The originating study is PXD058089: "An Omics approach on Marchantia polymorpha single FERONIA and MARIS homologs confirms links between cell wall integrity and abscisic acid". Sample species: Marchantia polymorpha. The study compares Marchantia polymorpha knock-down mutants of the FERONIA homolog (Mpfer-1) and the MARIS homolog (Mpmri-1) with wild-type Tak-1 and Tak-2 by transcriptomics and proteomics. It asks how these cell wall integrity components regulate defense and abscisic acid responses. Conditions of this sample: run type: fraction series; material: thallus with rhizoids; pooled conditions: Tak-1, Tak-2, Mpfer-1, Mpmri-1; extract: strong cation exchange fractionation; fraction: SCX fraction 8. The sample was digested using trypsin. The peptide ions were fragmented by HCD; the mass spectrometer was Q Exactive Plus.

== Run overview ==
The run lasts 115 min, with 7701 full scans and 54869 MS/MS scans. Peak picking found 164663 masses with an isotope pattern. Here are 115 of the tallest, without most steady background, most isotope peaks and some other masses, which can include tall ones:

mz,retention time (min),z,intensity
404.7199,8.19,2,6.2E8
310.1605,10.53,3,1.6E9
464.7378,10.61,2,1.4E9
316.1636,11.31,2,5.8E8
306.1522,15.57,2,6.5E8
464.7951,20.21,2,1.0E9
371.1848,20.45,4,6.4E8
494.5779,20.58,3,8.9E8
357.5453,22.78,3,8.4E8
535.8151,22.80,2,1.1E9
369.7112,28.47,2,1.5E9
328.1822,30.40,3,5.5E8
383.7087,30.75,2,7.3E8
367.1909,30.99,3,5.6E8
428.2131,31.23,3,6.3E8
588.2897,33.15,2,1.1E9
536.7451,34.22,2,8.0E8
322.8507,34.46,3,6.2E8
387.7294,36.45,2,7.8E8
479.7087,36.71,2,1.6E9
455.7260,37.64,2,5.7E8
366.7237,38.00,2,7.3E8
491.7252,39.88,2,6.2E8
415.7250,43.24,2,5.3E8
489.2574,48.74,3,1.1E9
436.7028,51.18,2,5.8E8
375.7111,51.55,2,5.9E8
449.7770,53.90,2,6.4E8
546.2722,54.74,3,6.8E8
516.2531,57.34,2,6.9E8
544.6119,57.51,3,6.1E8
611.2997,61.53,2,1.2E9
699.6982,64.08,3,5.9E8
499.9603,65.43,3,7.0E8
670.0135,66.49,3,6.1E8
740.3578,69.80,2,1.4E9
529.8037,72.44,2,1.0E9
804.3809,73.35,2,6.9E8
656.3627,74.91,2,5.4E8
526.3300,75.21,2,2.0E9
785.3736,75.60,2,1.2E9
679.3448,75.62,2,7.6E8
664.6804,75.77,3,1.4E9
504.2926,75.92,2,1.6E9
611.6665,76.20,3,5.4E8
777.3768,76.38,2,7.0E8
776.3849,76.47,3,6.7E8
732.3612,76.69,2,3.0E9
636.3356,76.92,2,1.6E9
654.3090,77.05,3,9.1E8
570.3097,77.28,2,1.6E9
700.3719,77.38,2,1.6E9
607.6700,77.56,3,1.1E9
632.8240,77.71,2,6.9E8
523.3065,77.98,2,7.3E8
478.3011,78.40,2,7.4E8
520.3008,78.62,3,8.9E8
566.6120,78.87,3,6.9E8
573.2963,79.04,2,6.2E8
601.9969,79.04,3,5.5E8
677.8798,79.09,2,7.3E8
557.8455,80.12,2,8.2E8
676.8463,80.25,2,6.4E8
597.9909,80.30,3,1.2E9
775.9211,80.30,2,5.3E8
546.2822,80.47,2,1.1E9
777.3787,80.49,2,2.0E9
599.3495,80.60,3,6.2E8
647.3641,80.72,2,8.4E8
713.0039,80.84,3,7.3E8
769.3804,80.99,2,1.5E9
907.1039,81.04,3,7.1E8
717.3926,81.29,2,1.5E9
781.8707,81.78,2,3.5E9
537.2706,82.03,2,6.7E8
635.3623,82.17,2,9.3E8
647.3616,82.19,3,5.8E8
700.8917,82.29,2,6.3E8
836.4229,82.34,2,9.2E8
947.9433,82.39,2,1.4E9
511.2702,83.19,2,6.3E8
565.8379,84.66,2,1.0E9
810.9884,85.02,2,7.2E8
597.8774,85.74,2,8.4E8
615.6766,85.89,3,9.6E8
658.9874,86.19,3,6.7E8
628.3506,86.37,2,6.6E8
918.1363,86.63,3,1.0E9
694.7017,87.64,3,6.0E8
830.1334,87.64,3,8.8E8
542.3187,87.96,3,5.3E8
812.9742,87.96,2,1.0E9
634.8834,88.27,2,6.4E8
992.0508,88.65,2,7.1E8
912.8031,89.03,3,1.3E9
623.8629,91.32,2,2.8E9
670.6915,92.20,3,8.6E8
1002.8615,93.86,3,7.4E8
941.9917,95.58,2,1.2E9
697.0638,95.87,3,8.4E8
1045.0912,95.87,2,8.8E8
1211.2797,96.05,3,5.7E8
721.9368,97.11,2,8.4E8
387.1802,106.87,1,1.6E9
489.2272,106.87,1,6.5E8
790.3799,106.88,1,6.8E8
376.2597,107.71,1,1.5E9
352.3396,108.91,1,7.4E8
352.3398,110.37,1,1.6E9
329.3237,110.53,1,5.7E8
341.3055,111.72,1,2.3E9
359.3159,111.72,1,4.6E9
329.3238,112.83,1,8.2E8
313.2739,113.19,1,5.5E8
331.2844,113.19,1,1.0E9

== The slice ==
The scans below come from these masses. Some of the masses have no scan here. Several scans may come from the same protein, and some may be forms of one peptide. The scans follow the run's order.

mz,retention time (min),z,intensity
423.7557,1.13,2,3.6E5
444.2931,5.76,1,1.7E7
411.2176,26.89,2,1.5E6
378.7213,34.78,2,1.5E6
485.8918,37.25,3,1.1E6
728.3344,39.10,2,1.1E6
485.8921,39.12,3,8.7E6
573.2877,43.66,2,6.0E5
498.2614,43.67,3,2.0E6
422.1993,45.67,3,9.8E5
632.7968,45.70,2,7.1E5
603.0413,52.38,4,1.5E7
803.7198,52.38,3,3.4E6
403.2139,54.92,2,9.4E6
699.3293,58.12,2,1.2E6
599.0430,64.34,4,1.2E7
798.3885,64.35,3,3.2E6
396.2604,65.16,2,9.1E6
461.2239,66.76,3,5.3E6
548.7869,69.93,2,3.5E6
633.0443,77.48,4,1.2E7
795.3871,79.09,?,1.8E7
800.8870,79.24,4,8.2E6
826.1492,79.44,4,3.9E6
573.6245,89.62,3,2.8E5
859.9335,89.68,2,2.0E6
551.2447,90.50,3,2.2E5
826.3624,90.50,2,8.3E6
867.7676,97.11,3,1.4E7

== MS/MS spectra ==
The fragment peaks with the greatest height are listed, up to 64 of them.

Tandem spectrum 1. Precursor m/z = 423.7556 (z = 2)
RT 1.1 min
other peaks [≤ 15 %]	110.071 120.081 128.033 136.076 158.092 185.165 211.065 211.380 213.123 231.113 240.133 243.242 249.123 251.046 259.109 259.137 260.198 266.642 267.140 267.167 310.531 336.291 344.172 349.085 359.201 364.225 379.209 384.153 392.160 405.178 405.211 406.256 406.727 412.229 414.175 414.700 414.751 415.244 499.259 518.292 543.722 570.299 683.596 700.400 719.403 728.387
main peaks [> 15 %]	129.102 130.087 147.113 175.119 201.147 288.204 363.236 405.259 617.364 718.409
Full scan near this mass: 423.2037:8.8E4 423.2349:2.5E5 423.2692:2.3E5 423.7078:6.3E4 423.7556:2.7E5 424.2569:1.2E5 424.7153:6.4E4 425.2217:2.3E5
Marked peaks: 147.113 [y1] | 260.198 [y2] | 518.292 [y5] | 617.364 [y6] | 718.409 [y7] | 700.400 [b7] | 129.102 [y1-H2O] | 130.087 [y1-NH3] | 213.123 [b2-NH3] | 414.751 [p-H2O 2+] | 415.244 [p-NH3 2+]
Possible peptides:
1) KTVNGSLK (90%)
Protein: Exocyst complex component Sec3 PIP2-binding N-terminal domain-containing protein (AXG93_1409s1160, A0A176WIH2)

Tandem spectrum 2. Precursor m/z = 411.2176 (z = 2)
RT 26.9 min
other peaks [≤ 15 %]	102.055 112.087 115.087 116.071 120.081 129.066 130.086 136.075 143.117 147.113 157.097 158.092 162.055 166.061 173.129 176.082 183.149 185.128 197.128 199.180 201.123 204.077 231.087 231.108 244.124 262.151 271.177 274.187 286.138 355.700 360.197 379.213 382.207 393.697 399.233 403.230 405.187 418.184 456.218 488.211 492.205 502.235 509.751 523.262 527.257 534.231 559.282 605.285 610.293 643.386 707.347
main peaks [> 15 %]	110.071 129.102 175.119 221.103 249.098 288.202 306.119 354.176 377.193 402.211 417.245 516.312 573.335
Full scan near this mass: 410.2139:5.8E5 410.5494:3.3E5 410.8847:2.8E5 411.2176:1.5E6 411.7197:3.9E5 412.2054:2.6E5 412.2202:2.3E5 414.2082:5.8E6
Marked peaks: 175.119 [y1] | 288.202 [y2] | 417.245 [y3] | 516.312 [y4] | 573.335 [y5] | 355.700 [y6 2+] | 249.098 [b2] | 306.119 [b3] | 405.187 [b4] | 534.231 [b5] | 158.092 [y1-NH3] | 271.177 [y2-NH3] | 399.233 [y3-H2O] | 231.087 [b2-H2O] | 221.103 [a2] | 377.193 [a4] | 402.211 [p-H2O 2+] | 129.102 [internal-GV-CO] | 157.097 [internal-GV] | 286.138 [internal-GVE] | 102.055 [immonium E] | 110.071 [immonium H] | 112.087 [immonium R-NH3]
Possible peptides:
1) [-17.0265]-QHGVEIR (99%)
Protein: UDP-glucuronate decarboxylase (AXG93_812s1140, A0A176VXS0)

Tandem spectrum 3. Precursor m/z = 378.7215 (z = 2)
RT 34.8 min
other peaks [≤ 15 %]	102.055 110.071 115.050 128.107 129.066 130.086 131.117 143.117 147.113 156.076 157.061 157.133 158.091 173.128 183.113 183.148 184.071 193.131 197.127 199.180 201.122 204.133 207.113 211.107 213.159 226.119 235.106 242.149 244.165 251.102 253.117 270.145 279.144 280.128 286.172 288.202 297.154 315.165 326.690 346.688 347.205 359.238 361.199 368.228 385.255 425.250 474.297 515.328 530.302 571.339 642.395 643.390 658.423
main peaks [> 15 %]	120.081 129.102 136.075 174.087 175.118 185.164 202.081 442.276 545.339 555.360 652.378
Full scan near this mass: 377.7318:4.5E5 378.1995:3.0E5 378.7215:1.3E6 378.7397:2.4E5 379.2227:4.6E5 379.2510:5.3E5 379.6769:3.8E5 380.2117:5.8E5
Marked peaks: 175.118 [y1] | 288.202 [y2] | 385.255 [y3] | 442.276 [y4] | 555.360 [y5] | 642.395 [y6] | 202.081 [b2] | 315.165 [b3] | 158.091 [y1-NH3] | 368.228 [y3-NH3] | 425.250 [y4-NH3] | 184.071 [b2-H2O] | 297.154 [b3-H2O] | 174.087 [a2] | 173.128 [internal-SL-CO] | 183.113 [internal-SL-H2O] | 201.122 [internal-SL]
Possible peptides:
1) NSLGPLR (99%)
Protein: Exocyst complex component Sec3 PIP2-binding N-terminal domain-containing protein (AXG93_1409s1160, A0A176WIH2)

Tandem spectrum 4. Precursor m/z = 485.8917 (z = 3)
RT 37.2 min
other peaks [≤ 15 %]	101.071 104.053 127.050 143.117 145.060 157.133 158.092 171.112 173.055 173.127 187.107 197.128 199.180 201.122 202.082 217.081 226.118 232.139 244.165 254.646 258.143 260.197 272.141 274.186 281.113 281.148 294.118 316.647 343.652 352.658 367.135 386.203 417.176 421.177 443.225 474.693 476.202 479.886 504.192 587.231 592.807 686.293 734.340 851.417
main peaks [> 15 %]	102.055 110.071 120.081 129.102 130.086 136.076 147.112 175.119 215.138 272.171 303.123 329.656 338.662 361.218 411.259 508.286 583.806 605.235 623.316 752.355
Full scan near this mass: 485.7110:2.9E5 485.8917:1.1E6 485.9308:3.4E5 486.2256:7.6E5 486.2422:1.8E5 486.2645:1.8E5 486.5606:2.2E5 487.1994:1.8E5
Marked peaks: 175.119 [y1] | 274.186 [y2] | 361.218 [y3] | 508.286 [y4] | 254.646 [y4 2+] | 623.316 [y5] | 752.355 [y6] | 851.417 [y7] | 173.055 [b2] | 367.135 [b4] | 504.192 [b5] | 605.235 [b6] | 303.123 [b6 2+] | 352.658 [b7 2+] | 417.176 [b8 2+] | 474.693 [b9 2+] | 158.092 [y1-NH3] | 734.340 [y6-H2O] | 587.231 [b6-H2O] | 294.118 [b6-H2O 2+] | 686.293 [b7-H2O] | 343.652 [b7-H2O 2+] | 145.060 [a2] | 202.082 [a3] | 476.202 [a5] | 479.886 [p-H2O 3+] | 173.127 [internal-TV-CO] | 187.107 [internal-SV] | 201.122 [internal-TV] | 102.055 [immonium E] | 110.071 [immonium H] | 120.081 [immonium F]
Possible peptides:
1) N[+0.9840]GGHHTVEDFSVR (98%)
Protein: Histone deacetylase complex subunit SAP18 (Mp_5g08820, A0AAF6BGE2)

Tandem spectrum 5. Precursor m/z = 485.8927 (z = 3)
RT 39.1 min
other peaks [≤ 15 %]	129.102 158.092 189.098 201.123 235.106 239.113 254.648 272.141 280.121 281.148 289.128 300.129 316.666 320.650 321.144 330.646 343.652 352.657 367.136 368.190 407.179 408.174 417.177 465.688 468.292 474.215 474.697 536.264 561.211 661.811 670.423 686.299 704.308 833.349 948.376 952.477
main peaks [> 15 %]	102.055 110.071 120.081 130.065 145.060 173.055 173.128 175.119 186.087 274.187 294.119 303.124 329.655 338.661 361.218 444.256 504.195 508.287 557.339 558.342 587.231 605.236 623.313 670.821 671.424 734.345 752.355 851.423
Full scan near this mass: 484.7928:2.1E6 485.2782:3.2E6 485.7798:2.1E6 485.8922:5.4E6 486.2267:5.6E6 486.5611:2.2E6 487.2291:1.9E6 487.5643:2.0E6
Same precursor as scan 4, but 2 min later. Shared peaks include that scan's y1, y2, y3, y4, y4 2+, y5, y6 and y7.
Marked peaks: 175.119 [y1] | 274.187 [y2] | 361.218 [y3] | 508.287 [y4] | 254.648 [y4 2+] | 623.313 [y5] | 752.355 [y6] | 851.423 [y7] | 952.477 [y8] | 670.821 [y12 2+] | 173.055 [b2] | 367.136 [b4] | 504.195 [b5] | 605.236 [b6] | 303.124 [b6 2+] | 704.308 [b7] | 352.657 [b7 2+] | 833.349 [b8] | 417.177 [b8 2+] | 948.376 [b9] | 474.697 [b9 2+] | 158.092 [y1-NH3] | 734.345 [y6-H2O] | 536.264 [y9-H2O 2+] | 661.811 [y12-H2O 2+] | 587.231 [b6-H2O] | 294.119 [b6-H2O 2+] | 686.299 [b7-H2O] | 343.652 [b7-H2O 2+] | 408.174 [b8-H2O 2+] | 465.688 [b9-H2O 2+] | 145.060 [a2] | 173.128 [internal-TV-CO] | 201.123 [internal-TV] | 235.106 [internal-FS] | 239.113 [internal-HT] | 102.055 [immonium E] | 110.071 [immonium H] | 120.081 [immonium F]
Possible peptides:
1) N[+0.9840]GGHHTVEDFSVR (99%)
Protein: Histone deacetylase complex subunit SAP18 (Mp_5g08820, A0AAF6BGE2)

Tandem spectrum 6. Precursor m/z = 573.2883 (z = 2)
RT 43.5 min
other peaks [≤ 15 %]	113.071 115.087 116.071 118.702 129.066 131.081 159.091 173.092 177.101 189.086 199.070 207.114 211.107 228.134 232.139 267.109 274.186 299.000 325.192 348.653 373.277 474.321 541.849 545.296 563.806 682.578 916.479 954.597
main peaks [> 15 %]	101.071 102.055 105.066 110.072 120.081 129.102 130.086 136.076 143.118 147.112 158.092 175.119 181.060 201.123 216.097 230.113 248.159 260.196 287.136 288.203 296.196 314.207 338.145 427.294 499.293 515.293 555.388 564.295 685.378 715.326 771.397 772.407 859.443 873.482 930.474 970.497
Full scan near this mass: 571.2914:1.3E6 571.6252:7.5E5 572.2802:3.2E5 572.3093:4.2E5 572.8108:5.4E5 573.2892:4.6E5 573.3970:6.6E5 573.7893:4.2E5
Marked peaks: 175.119 [y1] | 232.139 [y2] | 499.293 [y5] | 685.378 [y6] | 772.407 [y7] | 859.443 [y8] | 930.474 [y9] | 216.097 [b2] | 287.136 [b3] | 158.092 [y1-NH3] | 199.070 [b2-NH3] | 228.134 [internal-VAG] | 101.071 [immonium Q] | 159.091 [immonium W]
Possible peptides:
1) SQASSWPVAGR (99%)
Protein: Exocyst complex component Sec3 PIP2-binding N-terminal domain-containing protein (AXG93_1409s1160, A0A176WIH2)

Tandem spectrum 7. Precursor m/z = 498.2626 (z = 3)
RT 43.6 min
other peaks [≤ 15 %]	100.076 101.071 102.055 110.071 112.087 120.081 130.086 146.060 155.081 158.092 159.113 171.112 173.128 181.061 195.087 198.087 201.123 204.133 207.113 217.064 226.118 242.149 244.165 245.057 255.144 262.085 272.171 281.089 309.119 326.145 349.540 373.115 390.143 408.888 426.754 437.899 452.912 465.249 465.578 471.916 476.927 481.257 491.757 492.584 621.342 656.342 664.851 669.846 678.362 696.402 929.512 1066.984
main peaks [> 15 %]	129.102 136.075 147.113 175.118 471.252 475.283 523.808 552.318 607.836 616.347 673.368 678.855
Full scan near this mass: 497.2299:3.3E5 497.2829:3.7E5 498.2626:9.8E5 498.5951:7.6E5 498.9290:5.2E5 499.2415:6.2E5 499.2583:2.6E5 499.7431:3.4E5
Marked peaks: 175.118 [y1] | 696.402 [y6] | 426.754 [y7 2+] | 475.283 [y8 2+] | 523.808 [y9 2+] | 552.318 [y10 2+] | 616.347 [y11 2+] | 673.368 [y12 2+] | 262.085 [b2] | 390.143 [b3] | 158.092 [y1-NH3] | 607.836 [y11-NH3 2+] | 664.851 [y12-NH3 2+] | 198.087 [b2-CH4SO] | 245.057 [b2-NH3] | 326.145 [b3-CH4SO] | 373.115 [b3-NH3] | 476.927 [p-CH4SO 3+] | 492.584 [p-NH3 3+] | 155.081 [internal-GP] | 101.071 [immonium Q] | 112.087 [immonium R-NH3]
Possible peptides:
1) M[+15.9949]NQGPPRPPLVDR (99%)
Protein: Histone deacetylase complex subunit SAP18 (Mp_5g08820, A0AAF6BGE2)

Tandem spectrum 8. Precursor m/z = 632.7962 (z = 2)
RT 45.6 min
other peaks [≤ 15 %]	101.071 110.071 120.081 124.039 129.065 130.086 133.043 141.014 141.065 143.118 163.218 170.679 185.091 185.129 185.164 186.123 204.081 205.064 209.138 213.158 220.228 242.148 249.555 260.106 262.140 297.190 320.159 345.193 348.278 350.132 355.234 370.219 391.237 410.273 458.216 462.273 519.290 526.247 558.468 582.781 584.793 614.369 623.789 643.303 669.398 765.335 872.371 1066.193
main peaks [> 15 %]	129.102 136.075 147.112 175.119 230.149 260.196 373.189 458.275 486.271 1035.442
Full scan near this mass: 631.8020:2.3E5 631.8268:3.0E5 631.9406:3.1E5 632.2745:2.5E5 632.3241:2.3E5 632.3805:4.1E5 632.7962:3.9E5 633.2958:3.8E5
Marked peaks: 147.112 [y1] | 262.140 [y2] | 643.303 [y5] | 872.371 [y7] | 1035.442 [y8] | 230.149 [b2] | 129.102 [y1-H2O] | 130.086 [y1-NH3] | 623.789 [p-H2O 2+] | 350.132 [internal-DSF] | 120.081 [immonium F] | 136.075 [immonium Y]
Possible peptides:
1) TKYNDSFFDK (85%)
Protein: Beta-carotene isomerase D27-like C-terminal domain-containing protein (AXG93_3457s1220, A0A176W1W2)

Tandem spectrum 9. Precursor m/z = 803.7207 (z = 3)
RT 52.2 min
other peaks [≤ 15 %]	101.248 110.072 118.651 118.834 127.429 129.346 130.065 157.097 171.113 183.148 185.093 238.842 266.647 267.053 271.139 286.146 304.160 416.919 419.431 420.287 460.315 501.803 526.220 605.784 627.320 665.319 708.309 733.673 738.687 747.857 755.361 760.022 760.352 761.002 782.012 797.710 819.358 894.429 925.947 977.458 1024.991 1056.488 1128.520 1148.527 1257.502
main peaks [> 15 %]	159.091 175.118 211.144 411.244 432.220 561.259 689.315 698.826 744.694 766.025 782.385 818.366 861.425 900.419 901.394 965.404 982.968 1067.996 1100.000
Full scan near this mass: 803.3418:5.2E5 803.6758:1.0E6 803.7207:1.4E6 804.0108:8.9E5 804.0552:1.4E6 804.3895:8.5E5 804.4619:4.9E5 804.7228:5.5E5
Marked peaks: 175.118 [y1] | 411.244 [y3] | 627.320 [y5] | 900.419 [y8] | 1128.520 [y10] | 747.857 [y14 2+] | 861.425 [y16 2+] | 925.947 [y17 2+] | 982.968 [y18 2+] | 1056.488 [y19 2+] | 1100.000 [y20 2+] | 733.673 [y20 3+] | 1148.527 [y21 2+] | 766.025 [y21 3+] | 211.144 [b2] | 698.826 [b13 2+] | 755.361 [b14 2+] | 1067.996 [y20-CH4SO 2+] | 183.148 [a2] | 782.385 [p-CH4SO 3+] | 797.710 [p-H2O 3+] | 110.072 [immonium H]
Possible peptides:
1) LPSM[+15.9949]NEARPPTADLGTDTDHVR (99%)
Protein: AB hydrolase-1 domain-containing protein (Mp_3g14960, A0AAF6B0X9)
Likely also present: IGEVHEGTATM[+15.9949]DWM[+15.9949]EQEQER [z=3] - 171.113 [b2] | 304.160 [y2] | 432.220 [y3] | 561.259 [y4] | 665.319 [b6] | 689.315 [y5] | 894.429 [b9]

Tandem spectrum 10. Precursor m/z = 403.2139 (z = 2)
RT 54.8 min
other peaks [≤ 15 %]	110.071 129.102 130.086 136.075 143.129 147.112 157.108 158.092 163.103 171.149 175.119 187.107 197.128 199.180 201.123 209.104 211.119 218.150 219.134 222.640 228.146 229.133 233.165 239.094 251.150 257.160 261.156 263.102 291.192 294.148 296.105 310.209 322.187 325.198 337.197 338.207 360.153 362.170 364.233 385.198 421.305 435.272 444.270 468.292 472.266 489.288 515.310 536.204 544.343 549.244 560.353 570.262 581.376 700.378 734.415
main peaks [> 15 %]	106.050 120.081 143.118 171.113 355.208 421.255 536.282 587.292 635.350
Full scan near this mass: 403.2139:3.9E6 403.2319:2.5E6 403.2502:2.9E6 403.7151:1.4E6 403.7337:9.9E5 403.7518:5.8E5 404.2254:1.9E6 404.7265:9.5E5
Marked peaks: 106.050 [y1] | 219.134 [y2] | 587.292 [b5] | 294.148 [b5 2+] | 700.378 [b6] | 201.123 [y2-H2O] | 570.262 [b5-NH3]
Possible peptides:
1) KNC[+57.0215]AIIS (40%)
Protein: Peroxidase (AXG93_167s1310, A0A176WN95), if the peptide is right

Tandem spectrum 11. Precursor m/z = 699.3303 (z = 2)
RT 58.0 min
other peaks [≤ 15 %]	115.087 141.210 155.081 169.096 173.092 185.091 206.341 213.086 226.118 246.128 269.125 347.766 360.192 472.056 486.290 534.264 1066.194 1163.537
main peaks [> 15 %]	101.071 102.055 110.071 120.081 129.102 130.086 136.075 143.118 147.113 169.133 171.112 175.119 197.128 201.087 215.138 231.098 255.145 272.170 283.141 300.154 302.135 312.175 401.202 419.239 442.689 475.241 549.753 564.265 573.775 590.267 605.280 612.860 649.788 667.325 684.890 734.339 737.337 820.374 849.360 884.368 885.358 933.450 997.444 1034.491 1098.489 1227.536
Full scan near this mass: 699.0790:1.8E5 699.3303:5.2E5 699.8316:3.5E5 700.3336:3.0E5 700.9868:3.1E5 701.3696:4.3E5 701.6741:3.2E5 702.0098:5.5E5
Marked peaks: 175.119 [y1] | 312.175 [y2] | 475.241 [y3] | 590.267 [y4] | 737.337 [y5] | 884.368 [y6] | 442.689 [y6 2+] | 997.444 [y7] | 1098.489 [y8] | 549.753 [y8 2+] | 1227.536 [y9] | 649.788 [y10 2+] | 171.112 [b2] | 300.154 [b3] | 401.202 [b4] | 820.374 [y6-CH4SO] | 933.450 [y7-CH4SO] | 1163.537 [y9-CH4SO] | 143.118 [a2] | 667.325 [p-CH4SO 2+] | 173.092 [internal-AE-CO] | 197.128 [internal-TL-H2O] | 201.087 [internal-AE] | 213.086 [internal-ET-H2O] | 215.138 [internal-TL] | 231.098 [internal-ET] | 302.135 [internal-AET] | 102.055 [immonium E] | 110.071 [immonium H] | 120.081 [immonium F] | 136.075 [immonium Y]
Possible peptides:
1) VAETLM[+15.9949]FDYHR (99%)
Protein: UDP-glucuronate decarboxylase (AXG93_812s1140, A0A176VXS0)

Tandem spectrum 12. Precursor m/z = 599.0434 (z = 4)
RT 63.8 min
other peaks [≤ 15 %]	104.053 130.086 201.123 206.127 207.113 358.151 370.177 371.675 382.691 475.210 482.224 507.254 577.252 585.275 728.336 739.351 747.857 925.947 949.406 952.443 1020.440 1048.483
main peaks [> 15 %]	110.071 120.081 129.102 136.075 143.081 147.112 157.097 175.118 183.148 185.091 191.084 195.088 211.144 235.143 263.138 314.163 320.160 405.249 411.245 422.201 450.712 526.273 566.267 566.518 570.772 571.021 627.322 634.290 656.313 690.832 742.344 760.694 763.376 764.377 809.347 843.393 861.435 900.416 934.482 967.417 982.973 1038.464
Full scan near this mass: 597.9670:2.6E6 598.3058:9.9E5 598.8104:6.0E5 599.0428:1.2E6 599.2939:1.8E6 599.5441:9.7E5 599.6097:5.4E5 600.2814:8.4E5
Relative to scan 9, this peptide measures about 16.00 Da lighter. Recurring here: scan 9's y1, y3, y5, y8, y14 2+, y16 2+, y17 2+ and y18 2+. Moved by the same mass, divided by the ion's charge: that scan's b13 2+ to 690.832, y19 2+ to 1048.483, y20 3+ to 728.336, y21 3+ to 760.694.
Marked peaks: 175.118 [y1] | 411.245 [y3] | 206.127 [y3 2+] | 526.273 [y4] | 627.322 [y5] | 314.163 [y5 2+] | 742.344 [y6] | 371.675 [y6 2+] | 843.393 [y7] | 422.201 [y7 2+] | 900.416 [y8] | 450.712 [y8 2+] | 507.254 [y9 2+] | 747.857 [y14 2+] | 861.435 [y16 2+] | 925.947 [y17 2+] | 982.973 [y18 2+] | 1048.483 [y19 2+] | 728.336 [y20 3+] | 760.694 [y21 3+] | 570.772 [y21 4+] | 211.144 [b2] | 690.832 [b13 2+] | 739.351 [y14-NH3 2+] | 183.148 [a2] | 482.224 [internal-PPTAD] | 104.053 [immonium M] | 110.071 [immonium H] | 571.021 [y21 4+ M+1]
Possible peptides:
1) LPSMNEARPPTADLGTDTDHVR (99%)
Protein: AB hydrolase-1 domain-containing protein (Mp_3g14960, A0AAF6B0X9)

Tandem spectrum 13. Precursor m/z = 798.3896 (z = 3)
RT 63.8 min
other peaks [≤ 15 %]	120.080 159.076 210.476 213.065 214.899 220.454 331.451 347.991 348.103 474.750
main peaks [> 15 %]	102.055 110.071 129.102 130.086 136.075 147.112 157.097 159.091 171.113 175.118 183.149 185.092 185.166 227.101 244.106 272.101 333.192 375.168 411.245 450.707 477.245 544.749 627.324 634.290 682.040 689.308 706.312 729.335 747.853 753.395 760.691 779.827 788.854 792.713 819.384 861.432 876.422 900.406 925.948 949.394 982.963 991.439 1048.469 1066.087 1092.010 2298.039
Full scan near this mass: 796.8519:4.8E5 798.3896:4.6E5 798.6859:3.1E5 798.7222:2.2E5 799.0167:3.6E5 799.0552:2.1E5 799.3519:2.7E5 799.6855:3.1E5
The same neutral mass as scan 12, in a different charge state and at about the same time. Recurring here: scan 12's y5, y8, y8 2+, y14 2+, y16 2+, y17 2+, y18 2+ and y21 3+.
Marked peaks: 175.118 [y1] | 411.245 [y3] | 627.324 [y5] | 900.406 [y8] | 450.707 [y8 2+] | 747.853 [y14 2+] | 861.432 [y16 2+] | 925.948 [y17 2+] | 982.963 [y18 2+] | 1092.010 [y20 2+] | 760.691 [y21 3+] | 183.149 [a2] | 792.713 [p-NH3 3+] | 102.055 [immonium E] | 110.071 [immonium H]
Possible peptides:
1) LPSMNEARPPTADLGTDTDHVR (90%)
Protein: AB hydrolase-1 domain-containing protein (Mp_3g14960, A0AAF6B0X9)

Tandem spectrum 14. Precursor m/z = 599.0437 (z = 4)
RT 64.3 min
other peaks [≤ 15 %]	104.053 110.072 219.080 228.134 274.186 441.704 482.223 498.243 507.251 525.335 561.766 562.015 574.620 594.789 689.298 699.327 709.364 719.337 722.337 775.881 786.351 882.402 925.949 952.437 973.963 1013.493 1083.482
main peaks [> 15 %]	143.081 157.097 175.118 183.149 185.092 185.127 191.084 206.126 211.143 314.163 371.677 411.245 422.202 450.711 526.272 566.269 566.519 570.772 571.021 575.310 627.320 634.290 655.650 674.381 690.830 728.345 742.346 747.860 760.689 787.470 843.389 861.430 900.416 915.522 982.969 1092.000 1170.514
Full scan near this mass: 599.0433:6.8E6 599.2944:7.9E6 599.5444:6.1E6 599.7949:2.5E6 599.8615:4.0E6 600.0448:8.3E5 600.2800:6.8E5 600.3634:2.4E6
The same precursor as scan 12. The peaks in common include scan 12's y9 2+, y14 2+, y16 2+, y17 2+, y18 2+, y20 3+, y21 3+ and y21 4+.
Marked peaks: 175.118 [y1] | 274.186 [y2] | 411.245 [y3] | 206.126 [y3 2+] | 526.272 [y4] | 627.320 [y5] | 314.163 [y5 2+] | 742.346 [y6] | 371.677 [y6 2+] | 843.389 [y7] | 422.202 [y7 2+] | 900.416 [y8] | 450.711 [y8 2+] | 1013.493 [y9] | 507.251 [y9 2+] | 699.327 [y13 2+] | 747.860 [y14 2+] | 861.430 [y16 2+] | 574.620 [y16 3+] | 925.949 [y17 2+] | 982.969 [y18 2+] | 655.650 [y18 3+] | 1092.000 [y20 2+] | 728.345 [y20 3+] | 760.689 [y21 3+] | 570.772 [y21 4+] | 211.143 [b2] | 690.830 [b13 2+] | 775.881 [b15 2+] | 498.243 [y9-H2O 2+] | 973.963 [y18-H2O 2+] | 1083.482 [y20-NH3 2+] | 882.402 [b8-NH3] | 441.704 [b8-NH3 2+] | 183.149 [a2] | 594.789 [p-NH3 4+] | 157.097 [internal-PS-CO] | 185.092 [internal-PS] | 191.084 [internal-SM-CO] | 219.080 [internal-SM] | 482.223 [internal-PPTAD] | 104.053 [immonium M] | 110.072 [immonium H] | 571.021 [y21 4+ M+1]
Possible peptides:
1) LPSMNEARPPTADLGTDTDHVR (99%)
Protein: AB hydrolase-1 domain-containing protein (Mp_3g14960, A0AAF6B0X9)

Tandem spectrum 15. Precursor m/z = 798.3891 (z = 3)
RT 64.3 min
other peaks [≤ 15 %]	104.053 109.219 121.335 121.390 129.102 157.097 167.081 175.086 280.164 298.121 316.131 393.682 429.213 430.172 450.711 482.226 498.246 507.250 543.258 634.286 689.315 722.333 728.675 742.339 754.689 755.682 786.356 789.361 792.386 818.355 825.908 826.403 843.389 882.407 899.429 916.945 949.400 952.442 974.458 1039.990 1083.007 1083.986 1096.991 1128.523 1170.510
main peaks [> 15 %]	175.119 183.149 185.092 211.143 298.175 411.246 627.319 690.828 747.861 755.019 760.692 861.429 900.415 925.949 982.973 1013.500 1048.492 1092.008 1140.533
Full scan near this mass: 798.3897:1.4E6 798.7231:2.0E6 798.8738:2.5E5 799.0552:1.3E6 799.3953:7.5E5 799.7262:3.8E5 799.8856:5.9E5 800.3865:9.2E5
Same neutral mass as scan 14, in a different charge state and at about the same time. Shared peaks include that scan's y9, y9 2+, y14 2+, y16 2+, y17 2+, y18 2+, y20 2+ and y21 3+.
Marked peaks: 175.119 [y1] | 411.246 [y3] | 627.319 [y5] | 742.339 [y6] | 843.389 [y7] | 900.415 [y8] | 450.711 [y8 2+] | 1013.500 [y9] | 507.250 [y9 2+] | 1128.523 [y10] | 747.861 [y14 2+] | 825.908 [y15 2+] | 861.429 [y16 2+] | 925.949 [y17 2+] | 982.973 [y18 2+] | 1048.492 [y19 2+] | 1092.008 [y20 2+] | 1140.533 [y21 2+] | 760.692 [y21 3+] | 211.143 [b2] | 298.175 [b3] | 429.213 [b4] | 543.258 [b5] | 899.429 [b8] | 690.828 [b13 2+] | 826.403 [b16 2+] | 498.246 [y9-H2O 2+] | 916.945 [y17-H2O 2+] | 974.458 [y18-NH3 2+] | 1083.007 [y20-H2O 2+] | 280.164 [b3-H2O] | 882.407 [b8-NH3] | 183.149 [a2] | 792.386 [p-H2O 3+] | 157.097 [internal-PS-CO] | 167.081 [internal-PS-H2O] | 185.092 [internal-PS] | 298.121 [internal-PSM-H2O] | 316.131 [internal-PSM] | 430.172 [internal-PSMN] | 482.226 [internal-PPTAD] | 104.053 [immonium M]
Possible peptides:
1) LPSMNEARPPTADLGTDTDHVR (99%)
Protein: AB hydrolase-1 domain-containing protein (Mp_3g14960, A0AAF6B0X9)

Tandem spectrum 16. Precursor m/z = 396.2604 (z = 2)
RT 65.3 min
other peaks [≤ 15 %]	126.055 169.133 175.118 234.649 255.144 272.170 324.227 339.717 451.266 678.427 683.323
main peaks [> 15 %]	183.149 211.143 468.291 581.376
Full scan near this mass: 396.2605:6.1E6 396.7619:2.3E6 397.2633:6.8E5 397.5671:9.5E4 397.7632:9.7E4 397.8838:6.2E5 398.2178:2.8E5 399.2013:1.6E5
Marked peaks: 175.118 [y1] | 272.170 [y2] | 468.291 [y4] | 234.649 [y4 2+] | 581.376 [y5] | 678.427 [y6] | 339.717 [y6 2+] | 211.143 [b2] | 324.227 [b3] | 255.144 [y2-NH3] | 451.266 [y4-NH3] | 183.149 [a2]
Possible peptides:
1) LPIPVPR (99%)
Protein: Histone deacetylase complex subunit SAP18 (Mp_5g08820, A0AAF6BGE2)

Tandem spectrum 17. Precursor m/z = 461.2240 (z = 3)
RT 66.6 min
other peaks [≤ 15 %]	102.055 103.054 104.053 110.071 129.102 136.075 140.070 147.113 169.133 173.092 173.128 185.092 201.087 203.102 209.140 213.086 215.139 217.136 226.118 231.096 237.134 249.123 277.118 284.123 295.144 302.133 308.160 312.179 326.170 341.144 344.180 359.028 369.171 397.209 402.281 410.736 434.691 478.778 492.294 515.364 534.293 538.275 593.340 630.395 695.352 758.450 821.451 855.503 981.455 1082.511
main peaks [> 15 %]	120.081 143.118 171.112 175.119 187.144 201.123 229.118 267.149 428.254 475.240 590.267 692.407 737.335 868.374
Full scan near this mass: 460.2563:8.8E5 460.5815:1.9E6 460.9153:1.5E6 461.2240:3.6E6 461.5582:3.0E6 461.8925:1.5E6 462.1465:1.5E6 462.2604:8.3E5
Compared with scan 11, this peptide measures about 16.00 Da lighter. The peaks in common include scan 11's b2, y1, y2, y3, y4 and y5. Moved by the same mass, divided by the ion's charge: that scan's y6 to 868.374, y6 2+ to 434.691, y7 to 981.455, y8 to 1082.511.
Marked peaks: 175.119 [y1] | 312.179 [y2] | 475.240 [y3] | 590.267 [y4] | 737.335 [y5] | 369.171 [y5 2+] | 868.374 [y6] | 434.691 [y6 2+] | 981.455 [y7] | 1082.511 [y8] | 171.112 [b2] | 143.118 [a2] | 173.092 [internal-AE-CO] | 187.144 [internal-TL-CO] | 201.087 [internal-AE] | 203.102 [internal-ET-CO] | 213.086 [internal-ET-H2O] | 215.139 [internal-TL] | 231.096 [internal-ET] | 284.123 [internal-AET-H2O] | 302.133 [internal-AET] | 326.170 [internal-ETL-H2O] | 344.180 [internal-ETL] | 102.055 [immonium E] | 104.053 [immonium M] | 110.071 [immonium H] | 120.081 [immonium F] | 136.075 [immonium Y]
Possible peptides:
1) VAETLMFDYHR (99%)
Protein: UDP-glucuronate decarboxylase (AXG93_812s1140, A0A176VXS0)

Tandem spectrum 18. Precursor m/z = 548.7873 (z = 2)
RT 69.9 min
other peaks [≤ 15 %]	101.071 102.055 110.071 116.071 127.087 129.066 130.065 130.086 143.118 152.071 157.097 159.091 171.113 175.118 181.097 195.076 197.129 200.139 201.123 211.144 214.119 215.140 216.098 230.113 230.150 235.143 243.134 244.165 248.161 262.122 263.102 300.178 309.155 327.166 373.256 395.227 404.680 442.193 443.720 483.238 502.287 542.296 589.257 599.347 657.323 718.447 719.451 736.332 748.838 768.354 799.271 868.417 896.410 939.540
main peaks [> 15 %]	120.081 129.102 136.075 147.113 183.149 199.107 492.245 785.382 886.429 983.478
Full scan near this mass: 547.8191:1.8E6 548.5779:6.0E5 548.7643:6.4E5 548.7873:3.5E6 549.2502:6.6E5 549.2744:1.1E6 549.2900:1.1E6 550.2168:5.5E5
Marked peaks: 147.113 [y1] | 248.161 [y2] | 395.227 [y3] | 542.296 [y4] | 657.323 [y5] | 785.382 [y6] | 886.429 [y7] | 443.720 [y7 2+] | 983.478 [y8] | 492.245 [y8 2+] | 211.144 [b2] | 129.102 [y1-H2O] | 130.086 [y1-NH3] | 230.150 [y2-H2O] | 768.354 [y6-NH3] | 868.417 [y7-H2O] | 483.238 [y8-H2O 2+] | 183.149 [a2] | 171.113 [internal-PT-CO] | 181.097 [internal-PT-H2O] | 199.107 [internal-PT] | 230.113 [internal-TQ] | 263.102 [internal-DF] | 309.155 [internal-PTQ-H2O] | 327.166 [internal-PTQ] | 442.193 [internal-PTQD] | 589.257 [internal-PTQDF] | 736.332 [internal-PTQDFF] | 101.071 [immonium Q] | 120.081 [immonium F]
Possible peptides:
1) LPTQDFFTK (99%)
Protein: Beta-carotene isomerase D27-like C-terminal domain-containing protein (AXG93_3457s1220, A0A176W1W2)

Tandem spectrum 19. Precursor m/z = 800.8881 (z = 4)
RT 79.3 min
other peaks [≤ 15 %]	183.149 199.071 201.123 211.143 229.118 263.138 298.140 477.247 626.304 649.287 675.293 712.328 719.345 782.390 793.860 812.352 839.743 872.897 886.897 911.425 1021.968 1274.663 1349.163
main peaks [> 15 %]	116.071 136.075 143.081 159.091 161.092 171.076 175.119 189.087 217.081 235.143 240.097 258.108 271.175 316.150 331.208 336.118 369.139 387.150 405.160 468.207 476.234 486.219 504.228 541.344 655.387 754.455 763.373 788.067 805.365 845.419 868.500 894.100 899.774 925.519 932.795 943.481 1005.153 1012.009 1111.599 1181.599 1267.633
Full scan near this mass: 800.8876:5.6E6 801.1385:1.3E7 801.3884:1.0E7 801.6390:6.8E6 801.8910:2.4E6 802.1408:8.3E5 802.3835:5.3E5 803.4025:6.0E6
Marked peaks: 175.119 [y1] | 331.208 [y3] | 541.344 [y5] | 271.175 [y5 2+] | 655.387 [y6] | 754.455 [y7] | 868.500 [y8] | 925.519 [y9] | 1111.599 [y10] | 1274.663 [y11] | 943.481 [y16 2+] | 1012.009 [y17 2+] | 1181.599 [y20 2+] | 788.067 [y20 3+] | 1267.633 [y22 2+] | 845.419 [y22 3+] | 1349.163 [y23 2+] | 899.774 [y23 3+] | 932.795 [y24 3+] | 189.087 [b2] | 405.160 [b4] | 504.228 [b5] | 171.076 [b2-H2O] | 258.108 [b3-H2O] | 387.150 [b4-H2O] | 486.219 [b5-H2O] | 649.287 [b6-H2O] | 161.092 [a2] | 476.234 [a5] | 183.149 [internal-PL-CO] | 199.071 [internal-SE-H2O] | 201.123 [internal-EV-CO] | 211.143 [internal-PL] | 217.081 [internal-SE] | 229.118 [internal-EV] | 235.143 [internal-VY-CO] | 263.138 [internal-VY] | 298.140 [internal-SEV-H2O] | 316.150 [internal-SEV] | 336.118 [internal-YGD] | 477.247 [internal-PLEH] | 136.075 [immonium Y] | 159.091 [immonium W]
Possible peptides:
1) STSEVYGDPLEHPQKEEYWGNVNPIGVR (99%)
Protein: UDP-glucuronate decarboxylase (AXG93_812s1140, A0A176VXS0)

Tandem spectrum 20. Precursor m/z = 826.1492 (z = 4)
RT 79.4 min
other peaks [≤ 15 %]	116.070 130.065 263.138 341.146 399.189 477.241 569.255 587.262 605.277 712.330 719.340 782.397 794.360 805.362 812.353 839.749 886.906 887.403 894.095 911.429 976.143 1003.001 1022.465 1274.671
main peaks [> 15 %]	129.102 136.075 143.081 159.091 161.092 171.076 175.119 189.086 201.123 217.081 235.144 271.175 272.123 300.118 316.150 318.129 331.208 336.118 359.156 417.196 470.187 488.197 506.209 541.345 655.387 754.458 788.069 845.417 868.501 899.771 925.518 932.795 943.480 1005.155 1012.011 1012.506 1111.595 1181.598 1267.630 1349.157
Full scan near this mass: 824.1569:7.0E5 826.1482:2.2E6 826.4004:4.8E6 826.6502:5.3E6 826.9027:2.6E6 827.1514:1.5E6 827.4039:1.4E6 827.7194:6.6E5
Compared with scan 19, the neutral mass is about 101.04 Da heavier. Shared peaks include that scan's y17 2+, y20 2+, y20 3+, y22 2+, y22 3+, y23 2+, y23 3+ and y24 3+. Moved by the same mass: scan 19's b4 to 506.209 (b5 here), b5 to 605.277 (b6 here).
Marked peaks: 175.119 [y1] | 331.208 [y3] | 541.345 [y5] | 271.175 [y5 2+] | 655.387 [y6] | 754.458 [y7] | 868.501 [y8] | 925.518 [y9] | 1111.595 [y10] | 1274.671 [y11] | 943.480 [y16 2+] | 1012.011 [y17 2+] | 1181.598 [y20 2+] | 788.069 [y20 3+] | 1267.630 [y22 2+] | 845.417 [y22 3+] | 1349.157 [y23 2+] | 899.771 [y23 3+] | 932.795 [y24 3+] | 189.086 [b2] | 506.209 [b5] | 605.277 [b6] | 1003.001 [y17-H2O 2+] | 171.076 [b2-H2O] | 272.123 [b3-H2O] | 359.156 [b4-H2O] | 488.197 [b5-H2O] | 587.262 [b6-H2O] | 161.092 [a2] | 217.081 [internal-SE] | 235.144 [internal-VY-CO] | 263.138 [internal-VY] | 300.118 [internal-TSE-H2O] | 316.150 [internal-SEV] | 318.129 [internal-TSE] | 336.118 [internal-YGD] | 417.196 [internal-TSEV] | 477.241 [internal-PLEH] | 136.075 [immonium Y] | 159.091 [immonium W] | 1012.506 [y17 2+ M+1]
Possible peptides:
1) TSTSEVYGDPLEHPQKEEYWGNVNPIGVR (99%)
Protein: UDP-glucuronate decarboxylase (AXG93_812s1140, A0A176VXS0)

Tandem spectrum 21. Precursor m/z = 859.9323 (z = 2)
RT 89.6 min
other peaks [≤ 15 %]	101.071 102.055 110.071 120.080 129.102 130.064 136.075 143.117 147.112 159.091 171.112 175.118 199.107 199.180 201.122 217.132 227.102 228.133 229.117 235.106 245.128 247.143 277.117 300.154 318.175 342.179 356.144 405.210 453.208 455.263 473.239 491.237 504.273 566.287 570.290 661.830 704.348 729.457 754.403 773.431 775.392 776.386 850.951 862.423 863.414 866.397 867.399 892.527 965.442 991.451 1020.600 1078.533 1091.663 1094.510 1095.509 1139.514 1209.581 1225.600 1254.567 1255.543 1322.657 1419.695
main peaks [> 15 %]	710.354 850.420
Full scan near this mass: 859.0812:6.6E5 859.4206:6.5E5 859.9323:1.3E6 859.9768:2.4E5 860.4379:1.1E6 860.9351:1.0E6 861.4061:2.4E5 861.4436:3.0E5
Marked peaks: 175.118 [y1] | 491.237 [y4] | 850.420 [y7] | 965.442 [y8] | 1078.533 [y9] | 1225.600 [y10] | 1322.657 [y11] | 661.830 [y11 2+] | 1419.695 [y12] | 710.354 [y12 2+] | 171.112 [b2] | 300.154 [b3] | 754.403 [b7] | 143.117 [a2] | 199.107 [internal-EP-CO] | 201.122 [internal-LD-CO] | 217.132 [internal-PF-CO] | 227.102 [internal-EP] | 229.117 [internal-LD] | 235.106 [internal-YA] | 245.128 [internal-PF] | 342.179 [internal-PPF] | 455.263 [internal-PPFL] | 473.239 [internal-PFLD] | 570.290 [internal-PPFLD] | 102.055 [immonium E] | 120.080 [immonium F] | 136.075 [immonium Y]
Possible peptides:
1) GLEPPFLDPVYANMR (99%)
Protein: Exocyst complex component Sec3 PIP2-binding N-terminal domain-containing protein (AXG93_1409s1160, A0A176WIH2)
Likely also present: THVDLGQDLDLLDFESAAEVSGNK [z=3] - 147.112 [y1] | 318.175 [y3] | 405.210 [y4] | 453.208 [b4] | 504.273 [y5] | 566.287 [b5] | 775.392 [y8] | 862.423 [y9] | 866.397 [b8] | 1094.510 [b10]

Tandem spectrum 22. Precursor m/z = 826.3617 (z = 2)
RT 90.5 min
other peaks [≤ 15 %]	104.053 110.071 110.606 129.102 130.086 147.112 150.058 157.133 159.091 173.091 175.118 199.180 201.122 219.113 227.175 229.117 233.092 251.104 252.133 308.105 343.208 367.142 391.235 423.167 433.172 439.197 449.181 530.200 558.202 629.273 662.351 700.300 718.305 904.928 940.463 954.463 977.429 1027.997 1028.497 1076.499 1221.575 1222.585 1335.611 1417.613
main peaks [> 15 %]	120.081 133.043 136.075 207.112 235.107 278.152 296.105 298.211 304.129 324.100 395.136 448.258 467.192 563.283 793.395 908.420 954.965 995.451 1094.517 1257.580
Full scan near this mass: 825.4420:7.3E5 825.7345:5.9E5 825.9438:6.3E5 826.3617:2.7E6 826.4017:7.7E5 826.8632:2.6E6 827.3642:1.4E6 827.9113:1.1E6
Marked peaks: 147.112 [y1] | 278.152 [y2] | 391.235 [y3] | 448.258 [y4] | 563.283 [y5] | 662.351 [y6] | 793.395 [y7] | 908.420 [y8] | 995.451 [y9] | 1094.517 [y10] | 1257.580 [y11] | 1417.613 [y12] | 235.107 [b2] | 395.136 [b3] | 558.202 [b4] | 129.102 [y1-H2O] | 130.086 [y1-NH3] | 977.429 [y9-H2O] | 1076.499 [y10-H2O] | 700.300 [y12-H2O 2+] | 207.112 [a2] | 367.142 [a3] | 296.105 [internal-C[+57.0215]Y-CO] | 308.105 [internal-FC[+57.0215]] | 324.100 [internal-C[+57.0215]Y] | 423.167 [internal-C[+57.0215]YV] | 433.172 [internal-VSDM] | 104.053 [immonium M] | 120.081 [immonium F] | 133.043 [immonium C(cam)] | 136.075 [immonium Y]
Possible peptides:
1) SFC[+57.0215]YVSDMVDGLMK (99%)
Protein: UDP-glucuronate decarboxylase (AXG93_812s1140, A0A176VXS0)

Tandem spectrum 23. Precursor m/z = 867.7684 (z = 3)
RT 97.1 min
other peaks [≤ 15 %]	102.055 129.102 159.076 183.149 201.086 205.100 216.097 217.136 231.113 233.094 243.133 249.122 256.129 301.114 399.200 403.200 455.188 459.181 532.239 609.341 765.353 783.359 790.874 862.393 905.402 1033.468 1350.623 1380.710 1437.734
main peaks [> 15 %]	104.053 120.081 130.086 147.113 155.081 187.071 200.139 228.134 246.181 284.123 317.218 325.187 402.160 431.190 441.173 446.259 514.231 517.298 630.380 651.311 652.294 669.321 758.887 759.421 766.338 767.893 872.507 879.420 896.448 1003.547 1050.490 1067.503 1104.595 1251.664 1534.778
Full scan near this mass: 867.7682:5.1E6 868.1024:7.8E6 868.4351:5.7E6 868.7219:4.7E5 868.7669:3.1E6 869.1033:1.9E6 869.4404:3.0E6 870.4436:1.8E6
Marked peaks: 147.113 [y1] | 246.181 [y2] | 317.218 [y3] | 446.259 [y4] | 517.298 [y5] | 630.380 [y6] | 759.421 [y7] | 872.507 [y8] | 1003.547 [y9] | 1104.595 [y10] | 1251.664 [y11] | 1380.710 [y12] | 1437.734 [y13] | 1534.778 [y14] | 767.893 [y14 2+] | 187.071 [b2] | 301.114 [b3] | 402.160 [b4] | 459.181 [b5] | 669.321 [b7] | 783.359 [b8] | 896.448 [b9] | 1067.503 [b11] | 1350.623 [b14] | 129.102 [y1-H2O] | 130.086 [y1-NH3] | 758.887 [y14-H2O 2+] | 441.173 [b5-H2O] | 651.311 [b7-H2O] | 652.294 [b7-NH3] | 765.353 [b8-H2O] | 766.338 [b8-NH3] | 879.420 [b9-NH3] | 1050.490 [b11-NH3] | 159.076 [a2] | 431.190 [a5] | 155.081 [internal-GP] | 200.139 [internal-IN-CO] | 201.086 [internal-AE] | 205.100 [internal-TM-CO] | 216.097 [internal-NT] | 228.134 [internal-IN] | 231.113 [internal-FT-H2O] | 233.094 [internal-TM] | 243.133 [internal-LE] | 249.122 [internal-FT] | 256.129 [internal-TGP] | 284.123 [internal-PGE] | 325.187 [internal-PIN] | 399.200 [internal-NIGN] | 532.239 [internal-PGEFT] | 102.055 [immonium E] | 104.053 [immonium M] | 120.081 [immonium F]
Possible peptides:
1) GENTGPINIGNPGEFTMLELAEAVK (99%)
Protein: UDP-glucuronate decarboxylase (AXG93_812s1140, A0A176VXS0)

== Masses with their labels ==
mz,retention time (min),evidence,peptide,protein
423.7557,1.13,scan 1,KTVNGSLK,Exocyst complex component Sec3 PIP2-binding N-terminal domain-containing protein (A0A176WIH2)
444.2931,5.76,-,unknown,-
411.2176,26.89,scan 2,[-17.0265]-QHGVEIR,UDP-glucuronate decarboxylase (A0A176VXS0)
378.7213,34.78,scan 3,NSLGPLR,Exocyst complex component Sec3 PIP2-binding N-terminal domain-containing protein (A0A176WIH2)
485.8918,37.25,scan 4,N[+0.9840]GGHHTVEDFSVR,Histone deacetylase complex subunit SAP18 (A0AAF6BGE2)
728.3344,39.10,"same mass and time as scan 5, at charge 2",N[+0.9840]GGHHTVEDFSVR,Histone deacetylase complex subunit SAP18 (A0AAF6BGE2)
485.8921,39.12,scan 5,N[+0.9840]GGHHTVEDFSVR,Histone deacetylase complex subunit SAP18 (A0AAF6BGE2)
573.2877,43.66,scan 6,SQASSWPVAGR,Exocyst complex component Sec3 PIP2-binding N-terminal domain-containing protein (A0A176WIH2)
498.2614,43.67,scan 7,M[+15.9949]NQGPPRPPLVDR,Histone deacetylase complex subunit SAP18 (A0AAF6BGE2)
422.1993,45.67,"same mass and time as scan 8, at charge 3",TKYNDSFFDK,Beta-carotene isomerase D27-like C-terminal domain-containing protein (A0A176W1W2)
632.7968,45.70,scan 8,TKYNDSFFDK,Beta-carotene isomerase D27-like C-terminal domain-containing protein (A0A176W1W2)
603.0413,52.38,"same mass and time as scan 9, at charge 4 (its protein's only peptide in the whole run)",LPSM[+15.9949]NEARPPTADLGTDTDHVR,AB hydrolase-1 domain-containing protein (A0AAF6B0X9) (rests on one peptide)
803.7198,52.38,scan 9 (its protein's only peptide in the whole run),LPSM[+15.9949]NEARPPTADLGTDTDHVR,AB hydrolase-1 domain-containing protein (A0AAF6B0X9) (rests on one peptide)
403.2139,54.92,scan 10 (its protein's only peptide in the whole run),KNC[+57.0215]AIIS (only a guess),"Peroxidase (A0A176WN95), if the peptide is right (rests on one peptide)"
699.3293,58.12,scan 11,VAETLM[+15.9949]FDYHR,UDP-glucuronate decarboxylase (A0A176VXS0)
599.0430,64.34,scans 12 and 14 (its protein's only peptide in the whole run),LPSMNEARPPTADLGTDTDHVR,AB hydrolase-1 domain-containing protein (A0AAF6B0X9) (rests on one peptide)
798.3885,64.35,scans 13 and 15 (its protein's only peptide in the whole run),LPSMNEARPPTADLGTDTDHVR,AB hydrolase-1 domain-containing protein (A0AAF6B0X9) (rests on one peptide)
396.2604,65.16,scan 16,LPIPVPR,Histone deacetylase complex subunit SAP18 (A0AAF6BGE2)
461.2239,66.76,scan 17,VAETLMFDYHR,UDP-glucuronate decarboxylase (A0A176VXS0)
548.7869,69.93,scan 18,LPTQDFFTK,Beta-carotene isomerase D27-like C-terminal domain-containing protein (A0A176W1W2)
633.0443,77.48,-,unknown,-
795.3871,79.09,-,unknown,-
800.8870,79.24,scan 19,STSEVYGDPLEHPQKEEYWGNVNPIGVR,UDP-glucuronate decarboxylase (A0A176VXS0)
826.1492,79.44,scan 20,TSTSEVYGDPLEHPQKEEYWGNVNPIGVR,UDP-glucuronate decarboxylase (A0A176VXS0)
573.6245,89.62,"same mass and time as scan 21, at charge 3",GLEPPFLDPVYANMR,Exocyst complex component Sec3 PIP2-binding N-terminal domain-containing protein (A0A176WIH2)
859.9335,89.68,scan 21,GLEPPFLDPVYANMR,Exocyst complex component Sec3 PIP2-binding N-terminal domain-containing protein (A0A176WIH2)
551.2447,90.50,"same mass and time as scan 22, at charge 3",SFC[+57.0215]YVSDMVDGLMK,UDP-glucuronate decarboxylase (A0A176VXS0)
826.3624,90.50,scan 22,SFC[+57.0215]YVSDMVDGLMK,UDP-glucuronate decarboxylase (A0A176VXS0)
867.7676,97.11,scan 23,GENTGPINIGNPGEFTMLELAEAVK,UDP-glucuronate decarboxylase (A0A176VXS0)

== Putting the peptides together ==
- Scans 1, 3, 6 and 21: 4 peptides of Exocyst complex component Sec3 PIP2-binding N-terminal domain-containing protein (AXG93_1409s1160, A0A176WIH2). These scans cover residues 37-47, 332-346, 422-428 and 767-774 of its 842 residues.
- Scans 2, 11, 17, 19, 20, 22 and 23: 6 peptides of UDP-glucuronate decarboxylase (AXG93_812s1140, A0A176VXS0). These scans cover residues 145-173, 182-199, 243-256 and 260-284 of its 347 residues.
- Scans 4, 5, 7 and 16: 3 peptides of Histone deacetylase complex subunit SAP18 (Mp_5g08820, A0AAF6BGE2). These scans cover residues 21-40 and 54-66 of its 159 residues.
- Scans 8 and 18: 2 peptides of Beta-carotene isomerase D27-like C-terminal domain-containing protein (AXG93_3457s1220, A0A176W1W2). These scans cover residues 37-46 and 204-212 of its 282 residues.